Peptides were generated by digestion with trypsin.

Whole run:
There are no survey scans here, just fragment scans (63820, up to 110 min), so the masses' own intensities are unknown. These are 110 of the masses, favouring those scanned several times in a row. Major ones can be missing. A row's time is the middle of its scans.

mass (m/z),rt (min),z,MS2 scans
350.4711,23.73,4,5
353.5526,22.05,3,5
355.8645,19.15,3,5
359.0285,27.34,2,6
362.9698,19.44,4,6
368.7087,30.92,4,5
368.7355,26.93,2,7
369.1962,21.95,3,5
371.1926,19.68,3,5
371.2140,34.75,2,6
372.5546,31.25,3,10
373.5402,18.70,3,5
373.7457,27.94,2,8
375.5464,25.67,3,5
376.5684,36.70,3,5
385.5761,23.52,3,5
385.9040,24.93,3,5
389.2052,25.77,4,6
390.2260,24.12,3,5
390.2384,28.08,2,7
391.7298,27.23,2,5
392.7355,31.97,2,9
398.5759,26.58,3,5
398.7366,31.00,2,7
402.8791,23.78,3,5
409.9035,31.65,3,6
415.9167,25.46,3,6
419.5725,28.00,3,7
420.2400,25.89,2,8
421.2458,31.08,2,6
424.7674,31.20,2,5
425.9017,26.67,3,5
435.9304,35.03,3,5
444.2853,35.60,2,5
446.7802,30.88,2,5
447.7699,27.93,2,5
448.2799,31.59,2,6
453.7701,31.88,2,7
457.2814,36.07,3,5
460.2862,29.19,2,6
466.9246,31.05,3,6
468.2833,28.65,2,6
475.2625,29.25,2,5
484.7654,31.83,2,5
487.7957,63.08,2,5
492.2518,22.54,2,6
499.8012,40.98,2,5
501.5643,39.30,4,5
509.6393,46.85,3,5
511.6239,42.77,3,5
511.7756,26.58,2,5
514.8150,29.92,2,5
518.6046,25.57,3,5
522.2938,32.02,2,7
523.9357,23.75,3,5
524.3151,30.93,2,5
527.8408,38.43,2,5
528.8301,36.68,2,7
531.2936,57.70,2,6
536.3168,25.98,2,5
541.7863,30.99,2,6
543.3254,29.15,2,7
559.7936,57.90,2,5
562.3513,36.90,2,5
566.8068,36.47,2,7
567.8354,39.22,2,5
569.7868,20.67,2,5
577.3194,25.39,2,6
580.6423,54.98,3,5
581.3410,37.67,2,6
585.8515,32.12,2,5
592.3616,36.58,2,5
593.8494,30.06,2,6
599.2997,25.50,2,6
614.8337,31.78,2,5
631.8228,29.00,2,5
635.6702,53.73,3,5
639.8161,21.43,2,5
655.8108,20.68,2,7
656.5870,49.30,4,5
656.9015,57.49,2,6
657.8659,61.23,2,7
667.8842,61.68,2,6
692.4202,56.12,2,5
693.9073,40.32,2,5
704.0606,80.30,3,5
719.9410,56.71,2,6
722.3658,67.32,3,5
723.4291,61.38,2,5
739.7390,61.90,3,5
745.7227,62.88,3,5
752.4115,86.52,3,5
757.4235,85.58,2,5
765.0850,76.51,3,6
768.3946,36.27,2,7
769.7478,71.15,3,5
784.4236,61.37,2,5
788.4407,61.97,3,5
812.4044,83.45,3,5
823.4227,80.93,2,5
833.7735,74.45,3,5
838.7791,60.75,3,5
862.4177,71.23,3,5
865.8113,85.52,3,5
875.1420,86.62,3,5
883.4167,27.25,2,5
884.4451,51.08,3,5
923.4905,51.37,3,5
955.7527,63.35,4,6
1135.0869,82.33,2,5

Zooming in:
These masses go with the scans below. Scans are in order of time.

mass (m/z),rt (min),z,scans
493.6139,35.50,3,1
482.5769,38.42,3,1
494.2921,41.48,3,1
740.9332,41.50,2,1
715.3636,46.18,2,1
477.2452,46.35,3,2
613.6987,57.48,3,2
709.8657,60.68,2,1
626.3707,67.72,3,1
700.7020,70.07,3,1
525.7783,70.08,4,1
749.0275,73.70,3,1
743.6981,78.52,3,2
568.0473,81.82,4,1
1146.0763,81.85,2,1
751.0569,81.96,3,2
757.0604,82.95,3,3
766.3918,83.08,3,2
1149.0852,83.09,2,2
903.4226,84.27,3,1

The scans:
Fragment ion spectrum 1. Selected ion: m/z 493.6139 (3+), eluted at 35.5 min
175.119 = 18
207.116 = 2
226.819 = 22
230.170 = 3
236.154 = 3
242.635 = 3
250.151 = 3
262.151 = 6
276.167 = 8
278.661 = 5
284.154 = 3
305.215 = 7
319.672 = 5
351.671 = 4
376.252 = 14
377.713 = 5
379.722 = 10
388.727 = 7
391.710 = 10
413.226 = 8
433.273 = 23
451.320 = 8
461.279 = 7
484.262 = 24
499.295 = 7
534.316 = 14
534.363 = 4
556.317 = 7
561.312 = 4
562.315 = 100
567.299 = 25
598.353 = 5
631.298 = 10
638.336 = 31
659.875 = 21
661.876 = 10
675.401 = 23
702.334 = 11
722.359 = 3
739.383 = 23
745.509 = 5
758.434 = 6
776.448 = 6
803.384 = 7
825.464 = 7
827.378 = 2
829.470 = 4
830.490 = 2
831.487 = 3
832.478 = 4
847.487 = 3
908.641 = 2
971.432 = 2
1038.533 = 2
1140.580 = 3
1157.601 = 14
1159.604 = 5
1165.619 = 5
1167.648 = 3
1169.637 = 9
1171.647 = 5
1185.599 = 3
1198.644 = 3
Fragment ions: b5++ (391.710); y1+ (451.320); b3+ (556.317); tag ion (305.215); b2+ (499.295); y2+ (598.353); b3++ (278.661); b2++ (250.151)
What it could be:
- (tmtpro)-GHGPEVM(ox)K(tmtpro) - 90%
Probable second peptide in the scan: (tmtpro)-AGEITAM(ox)AHTR/3 at m/z 493.26, with y1+ (175.119); y2+ (276.167); y3+ (413.226); b2+ (433.273); y4+ (484.262); b3+ (562.315); y5+ (631.298); b4+ (675.401); y6+ (702.334); b5+ (776.448); y7+ (803.384); b6+ (847.487)

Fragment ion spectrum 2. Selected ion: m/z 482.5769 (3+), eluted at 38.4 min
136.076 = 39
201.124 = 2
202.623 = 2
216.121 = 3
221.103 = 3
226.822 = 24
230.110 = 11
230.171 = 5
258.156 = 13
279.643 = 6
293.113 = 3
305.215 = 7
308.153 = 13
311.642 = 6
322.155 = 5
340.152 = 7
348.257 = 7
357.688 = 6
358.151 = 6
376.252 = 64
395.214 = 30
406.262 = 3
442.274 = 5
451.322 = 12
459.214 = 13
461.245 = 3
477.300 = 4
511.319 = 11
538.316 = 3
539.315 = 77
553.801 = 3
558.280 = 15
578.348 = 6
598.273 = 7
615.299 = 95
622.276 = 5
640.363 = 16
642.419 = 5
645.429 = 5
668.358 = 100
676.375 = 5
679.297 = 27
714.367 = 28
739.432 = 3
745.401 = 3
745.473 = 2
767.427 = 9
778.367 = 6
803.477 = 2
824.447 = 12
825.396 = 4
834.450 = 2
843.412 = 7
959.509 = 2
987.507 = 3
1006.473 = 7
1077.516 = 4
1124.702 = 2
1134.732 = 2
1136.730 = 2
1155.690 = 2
Fragment ions: b3+ (668.358); y5-CH4SO+ (615.299); b2+ (539.315); b1+ (376.252); Imm-Y (136.076); y3-CH4SO+ (395.214); y6-CH4SO+ (714.367); y5+ (679.297); a3+ (640.363); y4-CH4SO+ (558.280); y3+ (459.214); y5-CH4SO++ (308.153); y2-CH4SO+ (258.156); b5+ (824.447); y3++ (230.110); a2+ (511.319); b4+ (767.427); tag ion (305.215); a1+ (348.257); y8-CH4SO+ (1006.473); y7-CH4SO+ (843.412); y5++ (340.152); y6+ (778.367); y4-CH4SO++ (279.643); y4++ (311.642); GYH internal (358.151); y2+ (322.155); y4+ (622.276); YE internal (293.113); parent-CH4SO+++ (461.245); b6+ (987.507); a4+ (739.432); a6+ (959.509)
What it could be:
- (tmtpro)-AYEVGYHM(ox)R - 99%

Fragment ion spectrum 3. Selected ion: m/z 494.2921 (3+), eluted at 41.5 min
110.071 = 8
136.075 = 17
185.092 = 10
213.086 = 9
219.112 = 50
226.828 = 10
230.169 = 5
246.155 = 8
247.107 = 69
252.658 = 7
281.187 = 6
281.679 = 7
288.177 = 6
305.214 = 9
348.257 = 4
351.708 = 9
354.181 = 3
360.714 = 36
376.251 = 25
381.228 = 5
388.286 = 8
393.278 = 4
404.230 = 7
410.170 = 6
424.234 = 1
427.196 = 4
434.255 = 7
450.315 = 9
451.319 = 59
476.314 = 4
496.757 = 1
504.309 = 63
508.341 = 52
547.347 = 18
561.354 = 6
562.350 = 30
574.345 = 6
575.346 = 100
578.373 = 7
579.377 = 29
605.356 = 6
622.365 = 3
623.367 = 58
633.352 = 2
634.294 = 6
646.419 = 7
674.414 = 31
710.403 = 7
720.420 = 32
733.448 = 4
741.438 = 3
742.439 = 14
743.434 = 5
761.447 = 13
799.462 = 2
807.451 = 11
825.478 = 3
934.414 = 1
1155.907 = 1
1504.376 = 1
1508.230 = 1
Fragment ions: b3+ (575.346); b2+ (504.309); y1+ (451.319); y3+ (623.367); y2+ (508.341); y4++ (360.714); y4+ (720.420); b4+ (674.414); b1+ (376.251); a3+ (547.347); b5+ (761.447); y5+ (807.451); SP internal (185.092); tag ion (305.214); y4-H2O++ (351.708); PD internal (213.086); y5++ (404.230); a4+ (646.419); y3-H2O+ (605.356); b5-H2O+ (743.434); a5+ (733.448); a2+ (476.314); a1+ (348.257)
What it could be:
- (tmtpro)-AQAVSPDGK(tmtpro) - 99%

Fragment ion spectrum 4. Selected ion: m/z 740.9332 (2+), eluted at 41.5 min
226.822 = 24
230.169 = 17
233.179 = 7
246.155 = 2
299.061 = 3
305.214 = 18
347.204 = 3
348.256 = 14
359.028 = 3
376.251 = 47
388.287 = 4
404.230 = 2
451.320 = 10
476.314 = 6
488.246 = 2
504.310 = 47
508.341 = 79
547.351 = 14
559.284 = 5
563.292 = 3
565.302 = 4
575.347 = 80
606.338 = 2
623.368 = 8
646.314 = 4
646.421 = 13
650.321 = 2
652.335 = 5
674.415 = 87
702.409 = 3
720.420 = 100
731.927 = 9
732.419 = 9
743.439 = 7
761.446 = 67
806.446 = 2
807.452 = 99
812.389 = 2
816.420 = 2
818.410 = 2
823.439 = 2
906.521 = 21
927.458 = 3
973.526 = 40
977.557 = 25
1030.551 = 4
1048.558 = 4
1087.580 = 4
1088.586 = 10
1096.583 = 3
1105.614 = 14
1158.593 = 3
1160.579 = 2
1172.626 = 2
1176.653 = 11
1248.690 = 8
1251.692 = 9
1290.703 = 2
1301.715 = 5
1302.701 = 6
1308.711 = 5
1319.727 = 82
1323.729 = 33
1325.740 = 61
Same neutral mass as scan 3, at another charge and at about the same time. The peaks in common include scan 3's b4+, b5+, y1+, y2+, y3+, y4+, y5+ and y5++.
Fragment ions: y4+ (720.420); y5+ (807.452); b4+ (674.415); b3+ (575.347); y2+ (508.341); b5+ (761.446); b1+ (376.251); b2+ (504.310); b7+ (973.526); y7+ (977.557); y6+ (906.521); tag ion (305.214); a1+ (348.256); a3+ (547.351); y8+ (1105.614); a4+ (646.421); y8-NH3+ (1088.586); y1+ (451.320); parent-H2O++ (731.927); parent-NH3++ (732.419); y3+ (623.368); b5-H2O+ (743.439); a2+ (476.314); b8+ (1030.551); y4-H2O+ (702.409); y3-NH3+ (606.338); y5++ (404.230)
What it could be:
- (tmtpro)-AQAVSPDGK(tmtpro) - 99%

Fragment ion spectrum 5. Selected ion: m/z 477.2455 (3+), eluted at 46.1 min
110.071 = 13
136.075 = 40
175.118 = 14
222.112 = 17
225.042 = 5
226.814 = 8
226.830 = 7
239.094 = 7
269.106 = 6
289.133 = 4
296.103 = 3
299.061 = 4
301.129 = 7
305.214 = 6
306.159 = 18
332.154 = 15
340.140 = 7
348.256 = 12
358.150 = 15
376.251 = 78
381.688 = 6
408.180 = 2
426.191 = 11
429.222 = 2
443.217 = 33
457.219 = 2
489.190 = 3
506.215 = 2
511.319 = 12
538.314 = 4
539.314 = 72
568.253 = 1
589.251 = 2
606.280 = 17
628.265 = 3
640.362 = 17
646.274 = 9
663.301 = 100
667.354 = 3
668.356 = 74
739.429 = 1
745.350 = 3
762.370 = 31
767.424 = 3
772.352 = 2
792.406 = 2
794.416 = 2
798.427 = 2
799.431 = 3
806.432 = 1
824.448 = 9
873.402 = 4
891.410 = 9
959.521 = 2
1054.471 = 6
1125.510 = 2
Relative to scan 2, this peptide measures about 15.99 Da lighter. Shared peaks include that scan's b1+, b2+, b3+, b4+ and b5+. Moved by the same mass, divided by the ion's charge: scan 2's y2+ to 306.159, y3+ to 443.217, y3++ to 222.112, y4+ to 606.280, y5+ to 663.301.
Fragment ions: y5+ (663.301); b1+ (376.251); b3+ (668.356); b2+ (539.314); Imm-Y (136.075); y3+ (443.217); y6+ (762.370); y2+ (306.159); a3+ (640.362); y4+ (606.280); y3++ (222.112); GYH internal (358.150); y5++ (332.154); y1+ (175.118); Imm-H (110.071); a1+ (348.256); a2+ (511.319); y3-NH3+ (426.191); b5+ (824.448); y5-NH3+ (646.274); y7+ (891.410); YH internal (301.129); tag ion (305.214); y6++ (381.688); y8+ (1054.471); HM internal (269.106); y2-NH3+ (289.133); y7-H2O+ (873.402); GYHM internal (489.190); y6-NH3+ (745.350); b4+ (767.424); VGYH internal (457.219); y4-NH3+ (589.251); a4+ (739.429); b5-H2O+ (806.432)
What it could be:
- (tmtpro)-AYEVGYHMR - 99%

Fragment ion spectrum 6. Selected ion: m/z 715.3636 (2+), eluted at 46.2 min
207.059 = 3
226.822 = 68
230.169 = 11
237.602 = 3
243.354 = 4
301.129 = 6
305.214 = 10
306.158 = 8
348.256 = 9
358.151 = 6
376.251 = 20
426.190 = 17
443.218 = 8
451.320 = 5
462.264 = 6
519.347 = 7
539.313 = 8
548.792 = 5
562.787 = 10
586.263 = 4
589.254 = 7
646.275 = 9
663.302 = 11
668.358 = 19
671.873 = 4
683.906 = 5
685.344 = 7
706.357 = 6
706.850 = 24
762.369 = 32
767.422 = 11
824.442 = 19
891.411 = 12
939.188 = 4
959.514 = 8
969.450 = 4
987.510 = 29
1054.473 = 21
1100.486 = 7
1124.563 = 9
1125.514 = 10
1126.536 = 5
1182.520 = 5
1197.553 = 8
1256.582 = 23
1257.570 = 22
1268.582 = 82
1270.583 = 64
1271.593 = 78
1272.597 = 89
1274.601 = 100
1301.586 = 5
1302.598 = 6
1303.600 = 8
The same neutral mass as scan 5, in a different charge state and at about the same time. Shared peaks include that scan's b4+, b5+, y2+, y3+, y5+, y6+, y7+ and y8+.
Fragment ions: y6+ (762.369); b6+ (987.510); parent-NH3++ (706.850); y8+ (1054.473); b1+ (376.251); b3+ (668.358); b5+ (824.442); y3-NH3+ (426.190); y7+ (891.411); b4+ (767.422); y5+ (663.302); b7++ (562.787); tag ion (305.214); b7+ (1124.563); y5-NH3+ (646.275); a1+ (348.256); a6+ (959.514); b2+ (539.313); y2+ (306.158); y3+ (443.218); y4-NH3+ (589.254); GYH internal (358.151); parent-H2O++ (706.357)
What it could be:
- (tmtpro)-AYEVGYHMR - 99%

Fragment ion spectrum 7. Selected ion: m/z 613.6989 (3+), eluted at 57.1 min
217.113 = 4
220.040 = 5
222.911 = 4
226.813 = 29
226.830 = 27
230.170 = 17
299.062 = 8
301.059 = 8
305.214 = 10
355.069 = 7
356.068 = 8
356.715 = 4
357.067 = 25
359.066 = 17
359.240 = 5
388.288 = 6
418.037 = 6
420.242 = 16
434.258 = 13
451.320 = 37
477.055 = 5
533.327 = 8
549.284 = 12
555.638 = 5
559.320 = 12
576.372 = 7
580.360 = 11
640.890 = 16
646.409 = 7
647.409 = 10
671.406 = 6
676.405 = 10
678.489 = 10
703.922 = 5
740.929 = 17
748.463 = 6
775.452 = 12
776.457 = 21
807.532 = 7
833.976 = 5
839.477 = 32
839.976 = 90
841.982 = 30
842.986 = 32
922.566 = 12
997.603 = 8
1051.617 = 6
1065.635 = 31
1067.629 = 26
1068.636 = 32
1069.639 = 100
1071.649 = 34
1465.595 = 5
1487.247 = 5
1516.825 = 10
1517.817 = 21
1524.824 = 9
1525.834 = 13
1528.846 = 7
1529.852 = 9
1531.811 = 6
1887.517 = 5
Fragment ions: b8++ (740.929); b6++ (640.890); b1+ (434.258); y5+ (559.320); tag ion (305.214); b7++ (676.405); b5++ (576.372); y3+ (359.240)
What it could be:
- (tmtpro)-EK(tmtpro)ATLEAEIAR - 90%

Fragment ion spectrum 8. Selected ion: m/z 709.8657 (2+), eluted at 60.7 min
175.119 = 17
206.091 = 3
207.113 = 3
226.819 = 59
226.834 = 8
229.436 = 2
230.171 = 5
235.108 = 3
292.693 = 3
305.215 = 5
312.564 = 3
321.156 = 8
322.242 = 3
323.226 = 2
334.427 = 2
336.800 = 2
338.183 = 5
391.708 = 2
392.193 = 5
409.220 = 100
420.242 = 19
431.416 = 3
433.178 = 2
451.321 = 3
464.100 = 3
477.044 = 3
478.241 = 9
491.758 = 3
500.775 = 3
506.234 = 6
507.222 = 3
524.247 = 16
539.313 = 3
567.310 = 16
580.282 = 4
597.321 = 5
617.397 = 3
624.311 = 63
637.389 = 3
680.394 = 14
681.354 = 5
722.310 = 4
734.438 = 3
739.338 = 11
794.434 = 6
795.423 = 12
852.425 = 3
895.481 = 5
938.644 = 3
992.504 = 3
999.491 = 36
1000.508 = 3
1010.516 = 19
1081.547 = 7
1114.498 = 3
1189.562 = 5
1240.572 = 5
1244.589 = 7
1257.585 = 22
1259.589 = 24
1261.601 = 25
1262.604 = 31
Fragment ions: y3+ (409.220); y8+ (999.491); b6+ (1010.516); b1+ (420.242); y1+ (175.119); b2+ (567.310); y4+ (524.247); b3+ (680.394); y6+ (739.338); y2-NH3+ (321.156); b7+ (1081.547); y4-H2O+ (506.234); b4+ (794.434); y2+ (338.183); tag ion (305.215); b5+ (895.481); y3-NH3+ (392.193); y6-NH3+ (722.310); y4-NH3+ (507.222); a2+ (539.313); y7+ (852.425); AY internal (235.108); b6-H2O+ (992.504); AY-CO internal (207.113)
What it could be:
- (tmtpro)-DFLNTN(deam)AYR - 98%

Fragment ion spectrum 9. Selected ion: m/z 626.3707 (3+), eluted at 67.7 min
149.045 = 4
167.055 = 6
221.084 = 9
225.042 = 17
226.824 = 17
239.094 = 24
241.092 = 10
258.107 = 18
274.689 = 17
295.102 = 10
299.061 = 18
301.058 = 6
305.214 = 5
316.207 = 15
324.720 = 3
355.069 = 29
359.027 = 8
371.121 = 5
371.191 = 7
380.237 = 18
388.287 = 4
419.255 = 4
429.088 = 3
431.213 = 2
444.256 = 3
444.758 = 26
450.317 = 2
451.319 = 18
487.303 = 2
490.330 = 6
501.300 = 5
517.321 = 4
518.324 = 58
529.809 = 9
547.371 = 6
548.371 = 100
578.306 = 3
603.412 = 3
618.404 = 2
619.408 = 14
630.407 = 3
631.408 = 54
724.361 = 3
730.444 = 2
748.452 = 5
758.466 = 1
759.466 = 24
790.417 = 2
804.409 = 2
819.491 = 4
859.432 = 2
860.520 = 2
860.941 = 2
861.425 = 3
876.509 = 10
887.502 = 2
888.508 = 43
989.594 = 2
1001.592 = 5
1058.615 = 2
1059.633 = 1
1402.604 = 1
Fragment ions: y2+ (548.371); b3+ (518.324); b4+ (631.408); b6+ (888.508); b5+ (759.466); QE internal (258.107); y1+ (451.319); y2++ (274.689); y3+ (619.408); y6+ (876.509); IQE internal (371.191); a3+ (490.330); b7+ (1001.592); tag ion (305.214); y4+ (748.452); b2+ (419.255); y5+ (819.491); a4+ (603.412); b8+ (1058.615); y4-H2O+ (730.444); y7+ (989.594)
What it could be:
- (tmtpro)-GGVIQEIGAEAPK(tmtpro) - 99%

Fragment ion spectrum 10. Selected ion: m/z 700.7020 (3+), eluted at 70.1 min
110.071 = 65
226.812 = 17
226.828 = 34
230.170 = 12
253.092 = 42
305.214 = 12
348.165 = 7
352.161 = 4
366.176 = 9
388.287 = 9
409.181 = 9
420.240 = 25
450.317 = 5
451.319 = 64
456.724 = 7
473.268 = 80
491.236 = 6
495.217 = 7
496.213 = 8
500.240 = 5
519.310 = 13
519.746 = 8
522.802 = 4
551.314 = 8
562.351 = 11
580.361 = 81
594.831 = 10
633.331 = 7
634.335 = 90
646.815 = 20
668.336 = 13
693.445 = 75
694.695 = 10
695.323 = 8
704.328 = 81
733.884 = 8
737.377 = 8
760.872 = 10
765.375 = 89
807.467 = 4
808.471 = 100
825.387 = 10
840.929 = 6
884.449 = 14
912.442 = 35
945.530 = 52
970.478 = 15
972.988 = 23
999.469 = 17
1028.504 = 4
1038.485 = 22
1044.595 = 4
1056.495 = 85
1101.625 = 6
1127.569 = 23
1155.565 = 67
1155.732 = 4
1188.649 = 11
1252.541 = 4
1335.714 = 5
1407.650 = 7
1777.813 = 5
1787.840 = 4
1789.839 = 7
Fragment ions: y4+ (808.471); b3+ (634.335); b4+ (765.375); b7+ (1056.495); y2+ (580.361); b10++ (704.328); y5++ (473.268); y3+ (693.445); b8+ (1155.565); Imm-H (110.071); y1+ (451.319); y5+ (945.530); HD internal (253.092); b5+ (912.442); b1+ (420.240); a8+ (1127.569); b7-H2O+ (1038.485); b9++ (646.815); b6+ (999.469); a5+ (884.449); b2+ (519.310); tag ion (305.214); y8+ (1188.649); y2-H2O+ (562.351); parent-H2O+++ (694.695); b12++ (825.387); y8++ (594.831); b11++ (760.872); HDI internal (366.176); GVHD internal (409.181); b10-H2O++ (695.323); y10++ (733.884); a4+ (737.377); y7++ (551.314); HDIE internal (495.217); b10+ (1407.650); y7+ (1101.625); y12++ (840.929); y9+ (1335.714); VHD internal (352.161); a7+ (1028.504); y6+ (1044.595); y6++ (522.802)
What it could be:
- (tmtpro)-DVDMFSGVHDIEK(tmtpro) - 99%

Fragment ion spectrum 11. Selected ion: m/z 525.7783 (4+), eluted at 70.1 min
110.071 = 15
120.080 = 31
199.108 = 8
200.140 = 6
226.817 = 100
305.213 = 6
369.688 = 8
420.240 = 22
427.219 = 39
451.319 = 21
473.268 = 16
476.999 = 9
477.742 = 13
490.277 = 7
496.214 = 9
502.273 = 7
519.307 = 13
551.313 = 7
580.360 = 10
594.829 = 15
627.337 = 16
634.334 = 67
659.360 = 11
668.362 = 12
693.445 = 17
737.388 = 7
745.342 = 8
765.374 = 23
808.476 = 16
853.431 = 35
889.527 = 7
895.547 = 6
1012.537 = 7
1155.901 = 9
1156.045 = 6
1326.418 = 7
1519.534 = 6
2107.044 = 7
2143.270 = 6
The same neutral mass as scan 10, at another charge and at about the same time. The peaks in common include scan 10's b4+, y1+, y2+, y3+, y4+, y5++, y7++ and y8++.
Fragment ions: b3+ (634.334); Imm-F (120.080); b4+ (765.374); b1+ (420.240); y1+ (451.319); y3+ (693.445); y4+ (808.476); y5++ (473.268); Imm-H (110.071); y8++ (594.829); b2+ (519.307); y9++ (668.362); y9-H2O++ (659.360); y2+ (580.360); y7++ (551.313); tag ion (305.213)
What it could be:
- (tmtpro)-DVDMFSGVHDIEK(tmtpro) - 99%

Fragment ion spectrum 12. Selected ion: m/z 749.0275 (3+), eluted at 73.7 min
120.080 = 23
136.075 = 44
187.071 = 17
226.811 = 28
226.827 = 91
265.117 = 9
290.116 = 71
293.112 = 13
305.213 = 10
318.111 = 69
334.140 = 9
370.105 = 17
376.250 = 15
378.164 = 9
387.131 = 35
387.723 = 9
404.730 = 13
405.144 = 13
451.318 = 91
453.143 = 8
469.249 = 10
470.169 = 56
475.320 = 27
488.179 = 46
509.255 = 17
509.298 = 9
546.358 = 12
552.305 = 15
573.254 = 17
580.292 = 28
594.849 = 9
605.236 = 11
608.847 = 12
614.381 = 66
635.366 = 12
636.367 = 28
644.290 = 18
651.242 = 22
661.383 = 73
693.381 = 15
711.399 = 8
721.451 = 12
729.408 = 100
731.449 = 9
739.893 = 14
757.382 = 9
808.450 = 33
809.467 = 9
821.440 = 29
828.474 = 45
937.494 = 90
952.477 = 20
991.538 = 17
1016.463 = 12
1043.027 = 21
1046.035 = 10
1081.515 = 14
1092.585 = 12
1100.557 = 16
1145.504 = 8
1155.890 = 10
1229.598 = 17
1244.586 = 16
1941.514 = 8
Fragment ions: b6+ (937.494); b4+ (661.383); Imm-Y (136.075); b5+ (808.450); y7-CH4SO+ (821.440); y5-CH4SO+ (580.292); b2+ (475.320); Imm-F (120.080); y8-CH4SO+ (952.477); y5+ (644.290); y4-CH4SO+ (509.255); b8+ (1229.598); y4+ (573.254); b7+ (1100.557); y10-CH4SO+ (1244.586); b1+ (376.250); y6-CH4SO+ (693.381); y9-CH4SO+ (1081.515); b3+ (546.358); tag ion (305.213); ADF internal (334.140); y6+ (757.382)
What it could be:
- (tmtpro)-AVADFEYEMQLAHM(ox)NR - 99%

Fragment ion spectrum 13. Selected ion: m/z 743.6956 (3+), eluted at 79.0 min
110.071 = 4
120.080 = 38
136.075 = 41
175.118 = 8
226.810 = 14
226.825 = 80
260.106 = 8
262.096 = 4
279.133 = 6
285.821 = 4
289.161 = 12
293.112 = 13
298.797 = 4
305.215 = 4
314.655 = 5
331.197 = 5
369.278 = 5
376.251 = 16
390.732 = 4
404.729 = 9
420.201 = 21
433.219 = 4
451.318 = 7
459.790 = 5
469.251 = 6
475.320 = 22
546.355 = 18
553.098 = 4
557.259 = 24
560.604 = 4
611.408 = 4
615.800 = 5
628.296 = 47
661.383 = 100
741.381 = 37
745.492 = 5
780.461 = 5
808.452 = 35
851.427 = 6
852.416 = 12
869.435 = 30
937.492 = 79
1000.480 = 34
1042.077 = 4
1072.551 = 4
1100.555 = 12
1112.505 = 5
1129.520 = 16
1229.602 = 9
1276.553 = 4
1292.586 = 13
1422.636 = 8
Relative to scan 12, this peptide measures about 16.00 Da lighter. The peaks in common include that scan's b1+, b2+, b3+, b4+, b5+, b6+, b7+ and b8+. Moved by the same mass: scan 12's y4+ to 557.259, y5+ to 628.296, y6+ to 741.381.
Fragment ions: b4+ (661.383); b6+ (937.492); y5+ (628.296); Imm-Y (136.075); Imm-F (120.080); y6+ (741.381); b5+ (808.452); y8+ (1000.480); y7+ (869.435); y4+ (557.259); b2+ (475.320); y3+ (420.201); b3+ (546.355); y9+ (1129.520); b1+ (376.251); EY internal (293.112); y10+ (1292.586); b7+ (1100.555); y2+ (289.161); y7-NH3+ (852.416); b8+ (1229.602); MQ internal (260.106); y1+ (175.118); y4++ (279.133); y9-NH3+ (1112.505); a5+ (780.461); y5++ (314.655); tag ion (305.215); Imm-H (110.071)
What it could be:
- (tmtpro)-AVADFEYEMQLAHMNR - 99%

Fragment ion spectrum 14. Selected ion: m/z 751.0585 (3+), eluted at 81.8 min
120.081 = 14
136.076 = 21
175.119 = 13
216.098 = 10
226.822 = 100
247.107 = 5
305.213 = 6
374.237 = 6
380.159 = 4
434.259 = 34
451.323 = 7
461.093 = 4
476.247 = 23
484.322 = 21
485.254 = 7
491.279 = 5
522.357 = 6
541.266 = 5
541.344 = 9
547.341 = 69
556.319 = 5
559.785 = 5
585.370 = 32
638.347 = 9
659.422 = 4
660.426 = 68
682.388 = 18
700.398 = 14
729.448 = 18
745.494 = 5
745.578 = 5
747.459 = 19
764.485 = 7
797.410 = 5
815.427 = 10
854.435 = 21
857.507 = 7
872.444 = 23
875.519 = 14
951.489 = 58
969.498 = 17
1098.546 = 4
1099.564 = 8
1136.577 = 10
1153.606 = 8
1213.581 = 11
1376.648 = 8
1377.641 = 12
Fragment ions: -
What it could be: no confident match

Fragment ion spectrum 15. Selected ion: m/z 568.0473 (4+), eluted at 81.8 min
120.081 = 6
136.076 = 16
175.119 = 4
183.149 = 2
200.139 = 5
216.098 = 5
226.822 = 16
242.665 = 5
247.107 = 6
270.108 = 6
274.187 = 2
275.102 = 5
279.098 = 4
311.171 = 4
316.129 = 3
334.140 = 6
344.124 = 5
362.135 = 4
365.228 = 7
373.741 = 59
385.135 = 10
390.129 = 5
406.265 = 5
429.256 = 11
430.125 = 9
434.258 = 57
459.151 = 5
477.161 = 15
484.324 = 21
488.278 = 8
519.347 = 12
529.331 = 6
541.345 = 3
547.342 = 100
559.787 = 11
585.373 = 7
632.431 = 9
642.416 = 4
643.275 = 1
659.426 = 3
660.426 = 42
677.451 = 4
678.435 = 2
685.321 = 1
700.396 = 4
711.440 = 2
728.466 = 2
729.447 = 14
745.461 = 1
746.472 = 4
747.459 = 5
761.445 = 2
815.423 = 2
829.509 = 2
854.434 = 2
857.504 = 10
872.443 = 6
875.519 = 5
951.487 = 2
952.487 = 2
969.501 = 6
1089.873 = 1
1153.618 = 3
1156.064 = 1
Fragment ions: b2+ (547.342); b1+ (434.258); b3+ (660.426); y4+ (484.324); Imm-Y (136.076); b4-H2O+ (729.447); a2+ (519.347); PGDD internal (385.135); b5-H2O+ (857.504); a3+ (632.431); y5+ (585.373); y9+ (969.501); Imm-F (120.081); y8+ (872.443); PGD internal (270.108); b2-H2O+ (529.331); a1+ (406.265); y4++ (242.665); b4+ (747.459); b5+ (875.519); SQ internal (216.098); YD internal (279.098); y6+ (700.396); y1+ (175.119); b3-H2O+ (642.416); b7+ (1153.618); y2+ (274.187); y9-H2O+ (951.487); y7+ (815.423); y8-H2O+ (854.434)
What it could be:
- (tmtpro)-ELLSQYDFPGDDTPIVR - 99%

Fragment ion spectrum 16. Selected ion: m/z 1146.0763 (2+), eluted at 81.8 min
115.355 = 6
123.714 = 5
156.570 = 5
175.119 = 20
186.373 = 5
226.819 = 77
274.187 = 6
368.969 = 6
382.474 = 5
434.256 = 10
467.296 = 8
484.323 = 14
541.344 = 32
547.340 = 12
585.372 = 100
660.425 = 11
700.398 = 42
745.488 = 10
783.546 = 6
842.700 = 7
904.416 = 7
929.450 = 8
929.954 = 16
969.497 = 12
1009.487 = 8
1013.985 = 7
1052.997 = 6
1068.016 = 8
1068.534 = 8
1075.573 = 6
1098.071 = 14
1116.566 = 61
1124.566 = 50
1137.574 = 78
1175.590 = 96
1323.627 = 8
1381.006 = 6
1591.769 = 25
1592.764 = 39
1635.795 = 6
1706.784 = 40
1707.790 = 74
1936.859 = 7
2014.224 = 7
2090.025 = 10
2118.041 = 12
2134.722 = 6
Relative to scan 15, this peptide measures about 21.98 Da heavier. Shared peaks include scan 15's b2+, b3+, y1+, y2+, y4+, y5+, y6+ and y9+. Moved by the same mass: scan 15's b7+ to 1175.590.
Fragment ions: y5+ (585.372); b7+ (1175.590); parent-NH3++ (1137.574); b12+ isotope (1707.790); y10+ (1116.566); y6+ (700.398); b12+ (1706.784); b11+ isotope (1592.764); b11+ (1591.769); y1+ (175.119); y16++ isotope (929.954); y4+ (484.323); b2+ (547.340); y9+ (969.497); b3+ (660.425); b1+ (434.256); y16++ (929.450); y4-NH3+ (467.296); y2+ (274.187)
What it could be:
- (tmtpro)-ELLSQYDFPGDDTPIVR, carrying a sodium ion in place of a proton (+21.982 Da) at an undetermined site - 90%

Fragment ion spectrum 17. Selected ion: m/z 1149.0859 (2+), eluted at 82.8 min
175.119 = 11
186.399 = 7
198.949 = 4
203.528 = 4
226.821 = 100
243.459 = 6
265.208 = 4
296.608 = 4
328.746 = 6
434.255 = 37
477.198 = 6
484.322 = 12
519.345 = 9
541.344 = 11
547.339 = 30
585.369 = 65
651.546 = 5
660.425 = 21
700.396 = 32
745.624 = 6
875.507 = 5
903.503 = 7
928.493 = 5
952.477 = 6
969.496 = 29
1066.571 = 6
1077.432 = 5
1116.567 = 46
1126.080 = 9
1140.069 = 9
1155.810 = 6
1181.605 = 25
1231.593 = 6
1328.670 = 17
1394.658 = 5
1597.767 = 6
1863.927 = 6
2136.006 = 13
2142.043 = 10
Against scan 15, this peptide measures about 28.00 Da heavier. Recurring here: scan 15's b1+, b2+, b3+, y1+, y4+, y5+, y6+ and y9+. Shifted by that mass: that scan's b5+ to 903.503, b7+ to 1181.605.
Fragment ions: y5+ (585.369); y10+ (1116.567); b1+ (434.255); y6+ (700.396); b2+ (547.339); y9+ (969.496); b7+ (1181.605); b3+ (660.425); b8+ (1328.670); y4+ (484.322); y1+ (175.119); parent-H2O++ (1140.069); a2+ (519.345); b5+ (903.503); y11+ (1231.593); b6+ (1066.571); y9-NH3+ (952.477); y16+ (1863.927); b11+ (1597.767); y12+ (1394.658)
What it could be:
- (tmtpro)-ELLS(fo)QYDFPGDDTPIVR - 90%

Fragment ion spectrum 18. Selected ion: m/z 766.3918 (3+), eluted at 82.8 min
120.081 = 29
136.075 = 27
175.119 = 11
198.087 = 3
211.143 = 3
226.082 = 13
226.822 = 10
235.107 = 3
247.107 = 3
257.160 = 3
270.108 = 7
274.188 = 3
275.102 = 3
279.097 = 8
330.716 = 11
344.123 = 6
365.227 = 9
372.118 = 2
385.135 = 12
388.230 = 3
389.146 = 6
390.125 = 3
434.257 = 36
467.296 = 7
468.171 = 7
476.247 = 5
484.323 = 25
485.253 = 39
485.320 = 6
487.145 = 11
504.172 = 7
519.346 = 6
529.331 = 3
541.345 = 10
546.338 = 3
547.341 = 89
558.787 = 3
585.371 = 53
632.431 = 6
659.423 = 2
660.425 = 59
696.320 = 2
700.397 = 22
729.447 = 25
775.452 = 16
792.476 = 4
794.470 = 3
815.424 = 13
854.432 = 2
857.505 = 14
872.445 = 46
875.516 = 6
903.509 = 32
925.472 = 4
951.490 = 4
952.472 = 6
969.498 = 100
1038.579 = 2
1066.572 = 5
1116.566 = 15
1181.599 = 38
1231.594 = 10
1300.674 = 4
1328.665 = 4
The same neutral mass as scan 17, at another charge and at about the same time. Recurring here: scan 17's b8+, y1+, y4+, y5+, y6+, y9+, y10+ and y11+.
Fragment ions: y9+ (969.498); b2+ (547.341); b3+ (660.425); y5+ (585.371); y8+ (872.445); y9++ (485.253); b7+ (1181.599); b1+ (434.257); b5+ (903.509); Imm-F (120.081); Imm-Y (136.075); y4+ (484.323); y6+ (700.397); b4+ (775.452); y10+ (1116.566); y7+ (815.424); PGDD internal (385.135); y1+ (175.119); y11+ (1231.594); YD internal (279.097); PGD internal (270.108); y4-NH3+ (467.296); a5+ (875.516); a2+ (519.346); a3+ (632.431); y9-NH3+ (952.472); b6+ (1066.572); y9-H2O++ (476.247); b8+ (1328.665); y9-H2O+ (951.490); a8+ (1300.674); y2+ (274.188); y10++ (558.787); y2-NH3+ (257.160); b2-H2O+ (529.331); PI internal (211.143); y8-H2O+ (854.432); a6+ (1038.579)
What it could be:
- (tmtpro)-ELLS(fo)QYDFPGDDTPIVR - 90%

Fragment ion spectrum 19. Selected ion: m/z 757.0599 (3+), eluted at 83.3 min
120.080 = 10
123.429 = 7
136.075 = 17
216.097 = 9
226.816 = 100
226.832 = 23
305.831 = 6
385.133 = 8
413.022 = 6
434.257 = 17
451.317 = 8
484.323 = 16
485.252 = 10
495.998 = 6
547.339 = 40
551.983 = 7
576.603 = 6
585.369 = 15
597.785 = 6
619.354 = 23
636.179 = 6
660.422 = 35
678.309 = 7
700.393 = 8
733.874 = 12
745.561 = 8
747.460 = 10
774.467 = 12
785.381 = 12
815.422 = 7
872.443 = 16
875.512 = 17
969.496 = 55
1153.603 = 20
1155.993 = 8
The same neutral mass as scan 15, at another charge. The peaks in common include scan 15's b5+, b7+, y4+, y5+, y6+, y7+, y8+ and y9+.
Fragment ions: y9+ (969.496); b2+ (547.339); b3+ (660.422); b7+ (1153.603); b1+ (434.257); b5+ (875.512); Imm-Y (136.075); y4+ (484.323); y8+ (872.443); y5+ (585.369); y9++ (485.252); Imm-F (120.080); b4+ (747.460); SQ internal (216.097); PGDD internal (385.133); y6+ (700.393); y7+ (815.422)
What it could be:
- (tmtpro)-ELLSQYDFPGDDTPIVR - 99%

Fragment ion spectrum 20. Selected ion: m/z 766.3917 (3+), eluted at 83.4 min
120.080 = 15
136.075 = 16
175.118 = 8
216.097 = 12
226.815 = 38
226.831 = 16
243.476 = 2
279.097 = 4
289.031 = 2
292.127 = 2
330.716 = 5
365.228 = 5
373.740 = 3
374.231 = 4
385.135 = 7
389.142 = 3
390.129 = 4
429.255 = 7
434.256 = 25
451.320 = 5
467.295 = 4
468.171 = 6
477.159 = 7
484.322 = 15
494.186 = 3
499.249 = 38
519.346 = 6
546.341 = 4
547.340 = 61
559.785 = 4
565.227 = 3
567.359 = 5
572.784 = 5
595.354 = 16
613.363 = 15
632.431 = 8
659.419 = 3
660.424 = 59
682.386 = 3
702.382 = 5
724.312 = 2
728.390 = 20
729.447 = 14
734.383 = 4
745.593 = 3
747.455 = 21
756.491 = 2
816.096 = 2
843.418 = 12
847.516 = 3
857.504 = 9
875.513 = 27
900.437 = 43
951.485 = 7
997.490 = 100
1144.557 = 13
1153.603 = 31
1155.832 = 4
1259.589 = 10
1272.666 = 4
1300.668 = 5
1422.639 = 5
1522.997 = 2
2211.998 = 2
The same precursor as scan 18. A modification may sit on another residue here, which would move the fragments between the two sites. Recurring here: that scan's b1+, b2+, b3+, y1+ and y4+.
Fragment ions: y9+ (997.490); b2+ (547.340); b3+ (660.424); y8+ (900.437); y9++ (499.249); b7+ (1153.603); b5+ (875.513); b1+ (434.256); b4+ (747.455); y6+ (728.390); Imm-Y (136.075); y5-H2O+ (595.354); Imm-F (120.080); y4+ (484.322); y5+ (613.363); b4-H2O+ (729.447); y10+ (1144.557); SQ internal (216.097); y7+ (843.418); y11+ (1259.589); b5-H2O+ (857.504); y1+ (175.118); a3+ (632.431); PGDD internal (385.135); a2+ (519.346); b8+ (1300.668); y10++ (572.784); y12+ (1422.639); y4-NH3+ (467.295); YD internal (279.097); a8+ (1272.666); SQYD internal (494.186); a5+ (847.516); QY internal (292.127)
What it could be:
- (tmtpro)-ELLSQYDFPGDDT(fo)PIVR - 90%

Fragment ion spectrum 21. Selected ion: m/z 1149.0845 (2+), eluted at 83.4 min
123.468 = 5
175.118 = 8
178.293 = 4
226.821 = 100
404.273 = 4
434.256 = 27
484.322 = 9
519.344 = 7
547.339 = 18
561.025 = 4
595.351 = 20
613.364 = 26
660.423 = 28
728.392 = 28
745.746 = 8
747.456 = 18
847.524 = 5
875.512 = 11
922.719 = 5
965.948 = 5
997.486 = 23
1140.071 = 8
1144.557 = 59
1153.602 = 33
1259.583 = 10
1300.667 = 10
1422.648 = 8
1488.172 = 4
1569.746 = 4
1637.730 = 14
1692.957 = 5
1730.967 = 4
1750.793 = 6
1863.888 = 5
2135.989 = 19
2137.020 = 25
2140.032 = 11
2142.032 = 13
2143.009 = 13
Same neutral mass as scan 18, at another charge. A modification may sit on another residue here, which would move the fragments between the two sites. The peaks in common include scan 18's b1+, b2+, b3+, y1+ and y4+.
Fragment ions: y10+ (1144.557); b7+ (1153.602); b3+ (660.423); y6+ (728.392); b1+ (434.256); y5+ (613.364); y9+ (997.486); y5-H2O+ (595.351); b2+ (547.339); b4+ (747.456); y14+ (1637.730); b5+ (875.512); y11+ (1259.583); b8+ (1300.667); y4+ (484.322); parent-H2O++ (1140.071); y1+ (175.118); y12+ (1422.648); a2+ (519.344); y16+ (1863.888)
What it could be:
- (tmtpro)-ELLSQYDFPGDDT(fo)PIVR - 90%

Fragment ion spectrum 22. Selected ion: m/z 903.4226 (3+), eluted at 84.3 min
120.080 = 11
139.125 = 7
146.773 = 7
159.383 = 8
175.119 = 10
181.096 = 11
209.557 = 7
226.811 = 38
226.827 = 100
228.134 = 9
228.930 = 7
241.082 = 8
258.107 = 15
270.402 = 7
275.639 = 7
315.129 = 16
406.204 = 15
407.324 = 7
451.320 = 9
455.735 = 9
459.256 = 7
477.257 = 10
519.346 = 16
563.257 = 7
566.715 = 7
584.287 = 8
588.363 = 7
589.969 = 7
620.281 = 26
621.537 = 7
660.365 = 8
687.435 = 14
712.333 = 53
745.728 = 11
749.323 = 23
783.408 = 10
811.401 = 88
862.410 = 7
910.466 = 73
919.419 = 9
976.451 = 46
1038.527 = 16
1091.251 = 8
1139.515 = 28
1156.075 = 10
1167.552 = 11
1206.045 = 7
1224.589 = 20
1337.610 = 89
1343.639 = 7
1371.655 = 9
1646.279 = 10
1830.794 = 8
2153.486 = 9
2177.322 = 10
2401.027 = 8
Fragment ions: -
What it could be: none found

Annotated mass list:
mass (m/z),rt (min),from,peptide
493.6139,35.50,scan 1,(tmtpro)-GHGPEVM(ox)K(tmtpro)
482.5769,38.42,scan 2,(tmtpro)-AYEVGYHM(ox)R
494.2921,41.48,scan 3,(tmtpro)-AQAVSPDGK(tmtpro)
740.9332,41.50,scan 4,(tmtpro)-AQAVSPDGK(tmtpro)
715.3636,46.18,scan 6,(tmtpro)-AYEVGYHMR
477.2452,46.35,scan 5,(tmtpro)-AYEVGYHMR
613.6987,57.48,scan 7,(tmtpro)-EK(tmtpro)ATLEAEIAR
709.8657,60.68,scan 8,(tmtpro)-DFLNTN(deam)AYR
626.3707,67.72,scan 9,(tmtpro)-GGVIQEIGAEAPK(tmtpro)
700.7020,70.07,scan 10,(tmtpro)-DVDMFSGVHDIEK(tmtpro)
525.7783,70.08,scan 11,(tmtpro)-DVDMFSGVHDIEK(tmtpro)
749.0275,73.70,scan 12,(tmtpro)-AVADFEYEMQLAHM(ox)NR
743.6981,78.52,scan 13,(tmtpro)-AVADFEYEMQLAHMNR
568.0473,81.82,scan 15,(tmtpro)-ELLSQYDFPGDDTPIVR
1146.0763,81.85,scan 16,(tmtpro)-ELLSQYDFPGDDTPIVR + a sodium ion in place of a proton (+21.982 Da) (site open)
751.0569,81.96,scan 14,not assigned
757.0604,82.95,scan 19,(tmtpro)-ELLSQYDFPGDDTPIVR
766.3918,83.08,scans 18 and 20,(tmtpro)-ELLSQYDFPGDDT(fo)PIVR
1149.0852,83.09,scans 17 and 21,(tmtpro)-ELLSQYDFPGDDT(fo)PIVR
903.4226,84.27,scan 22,not assigned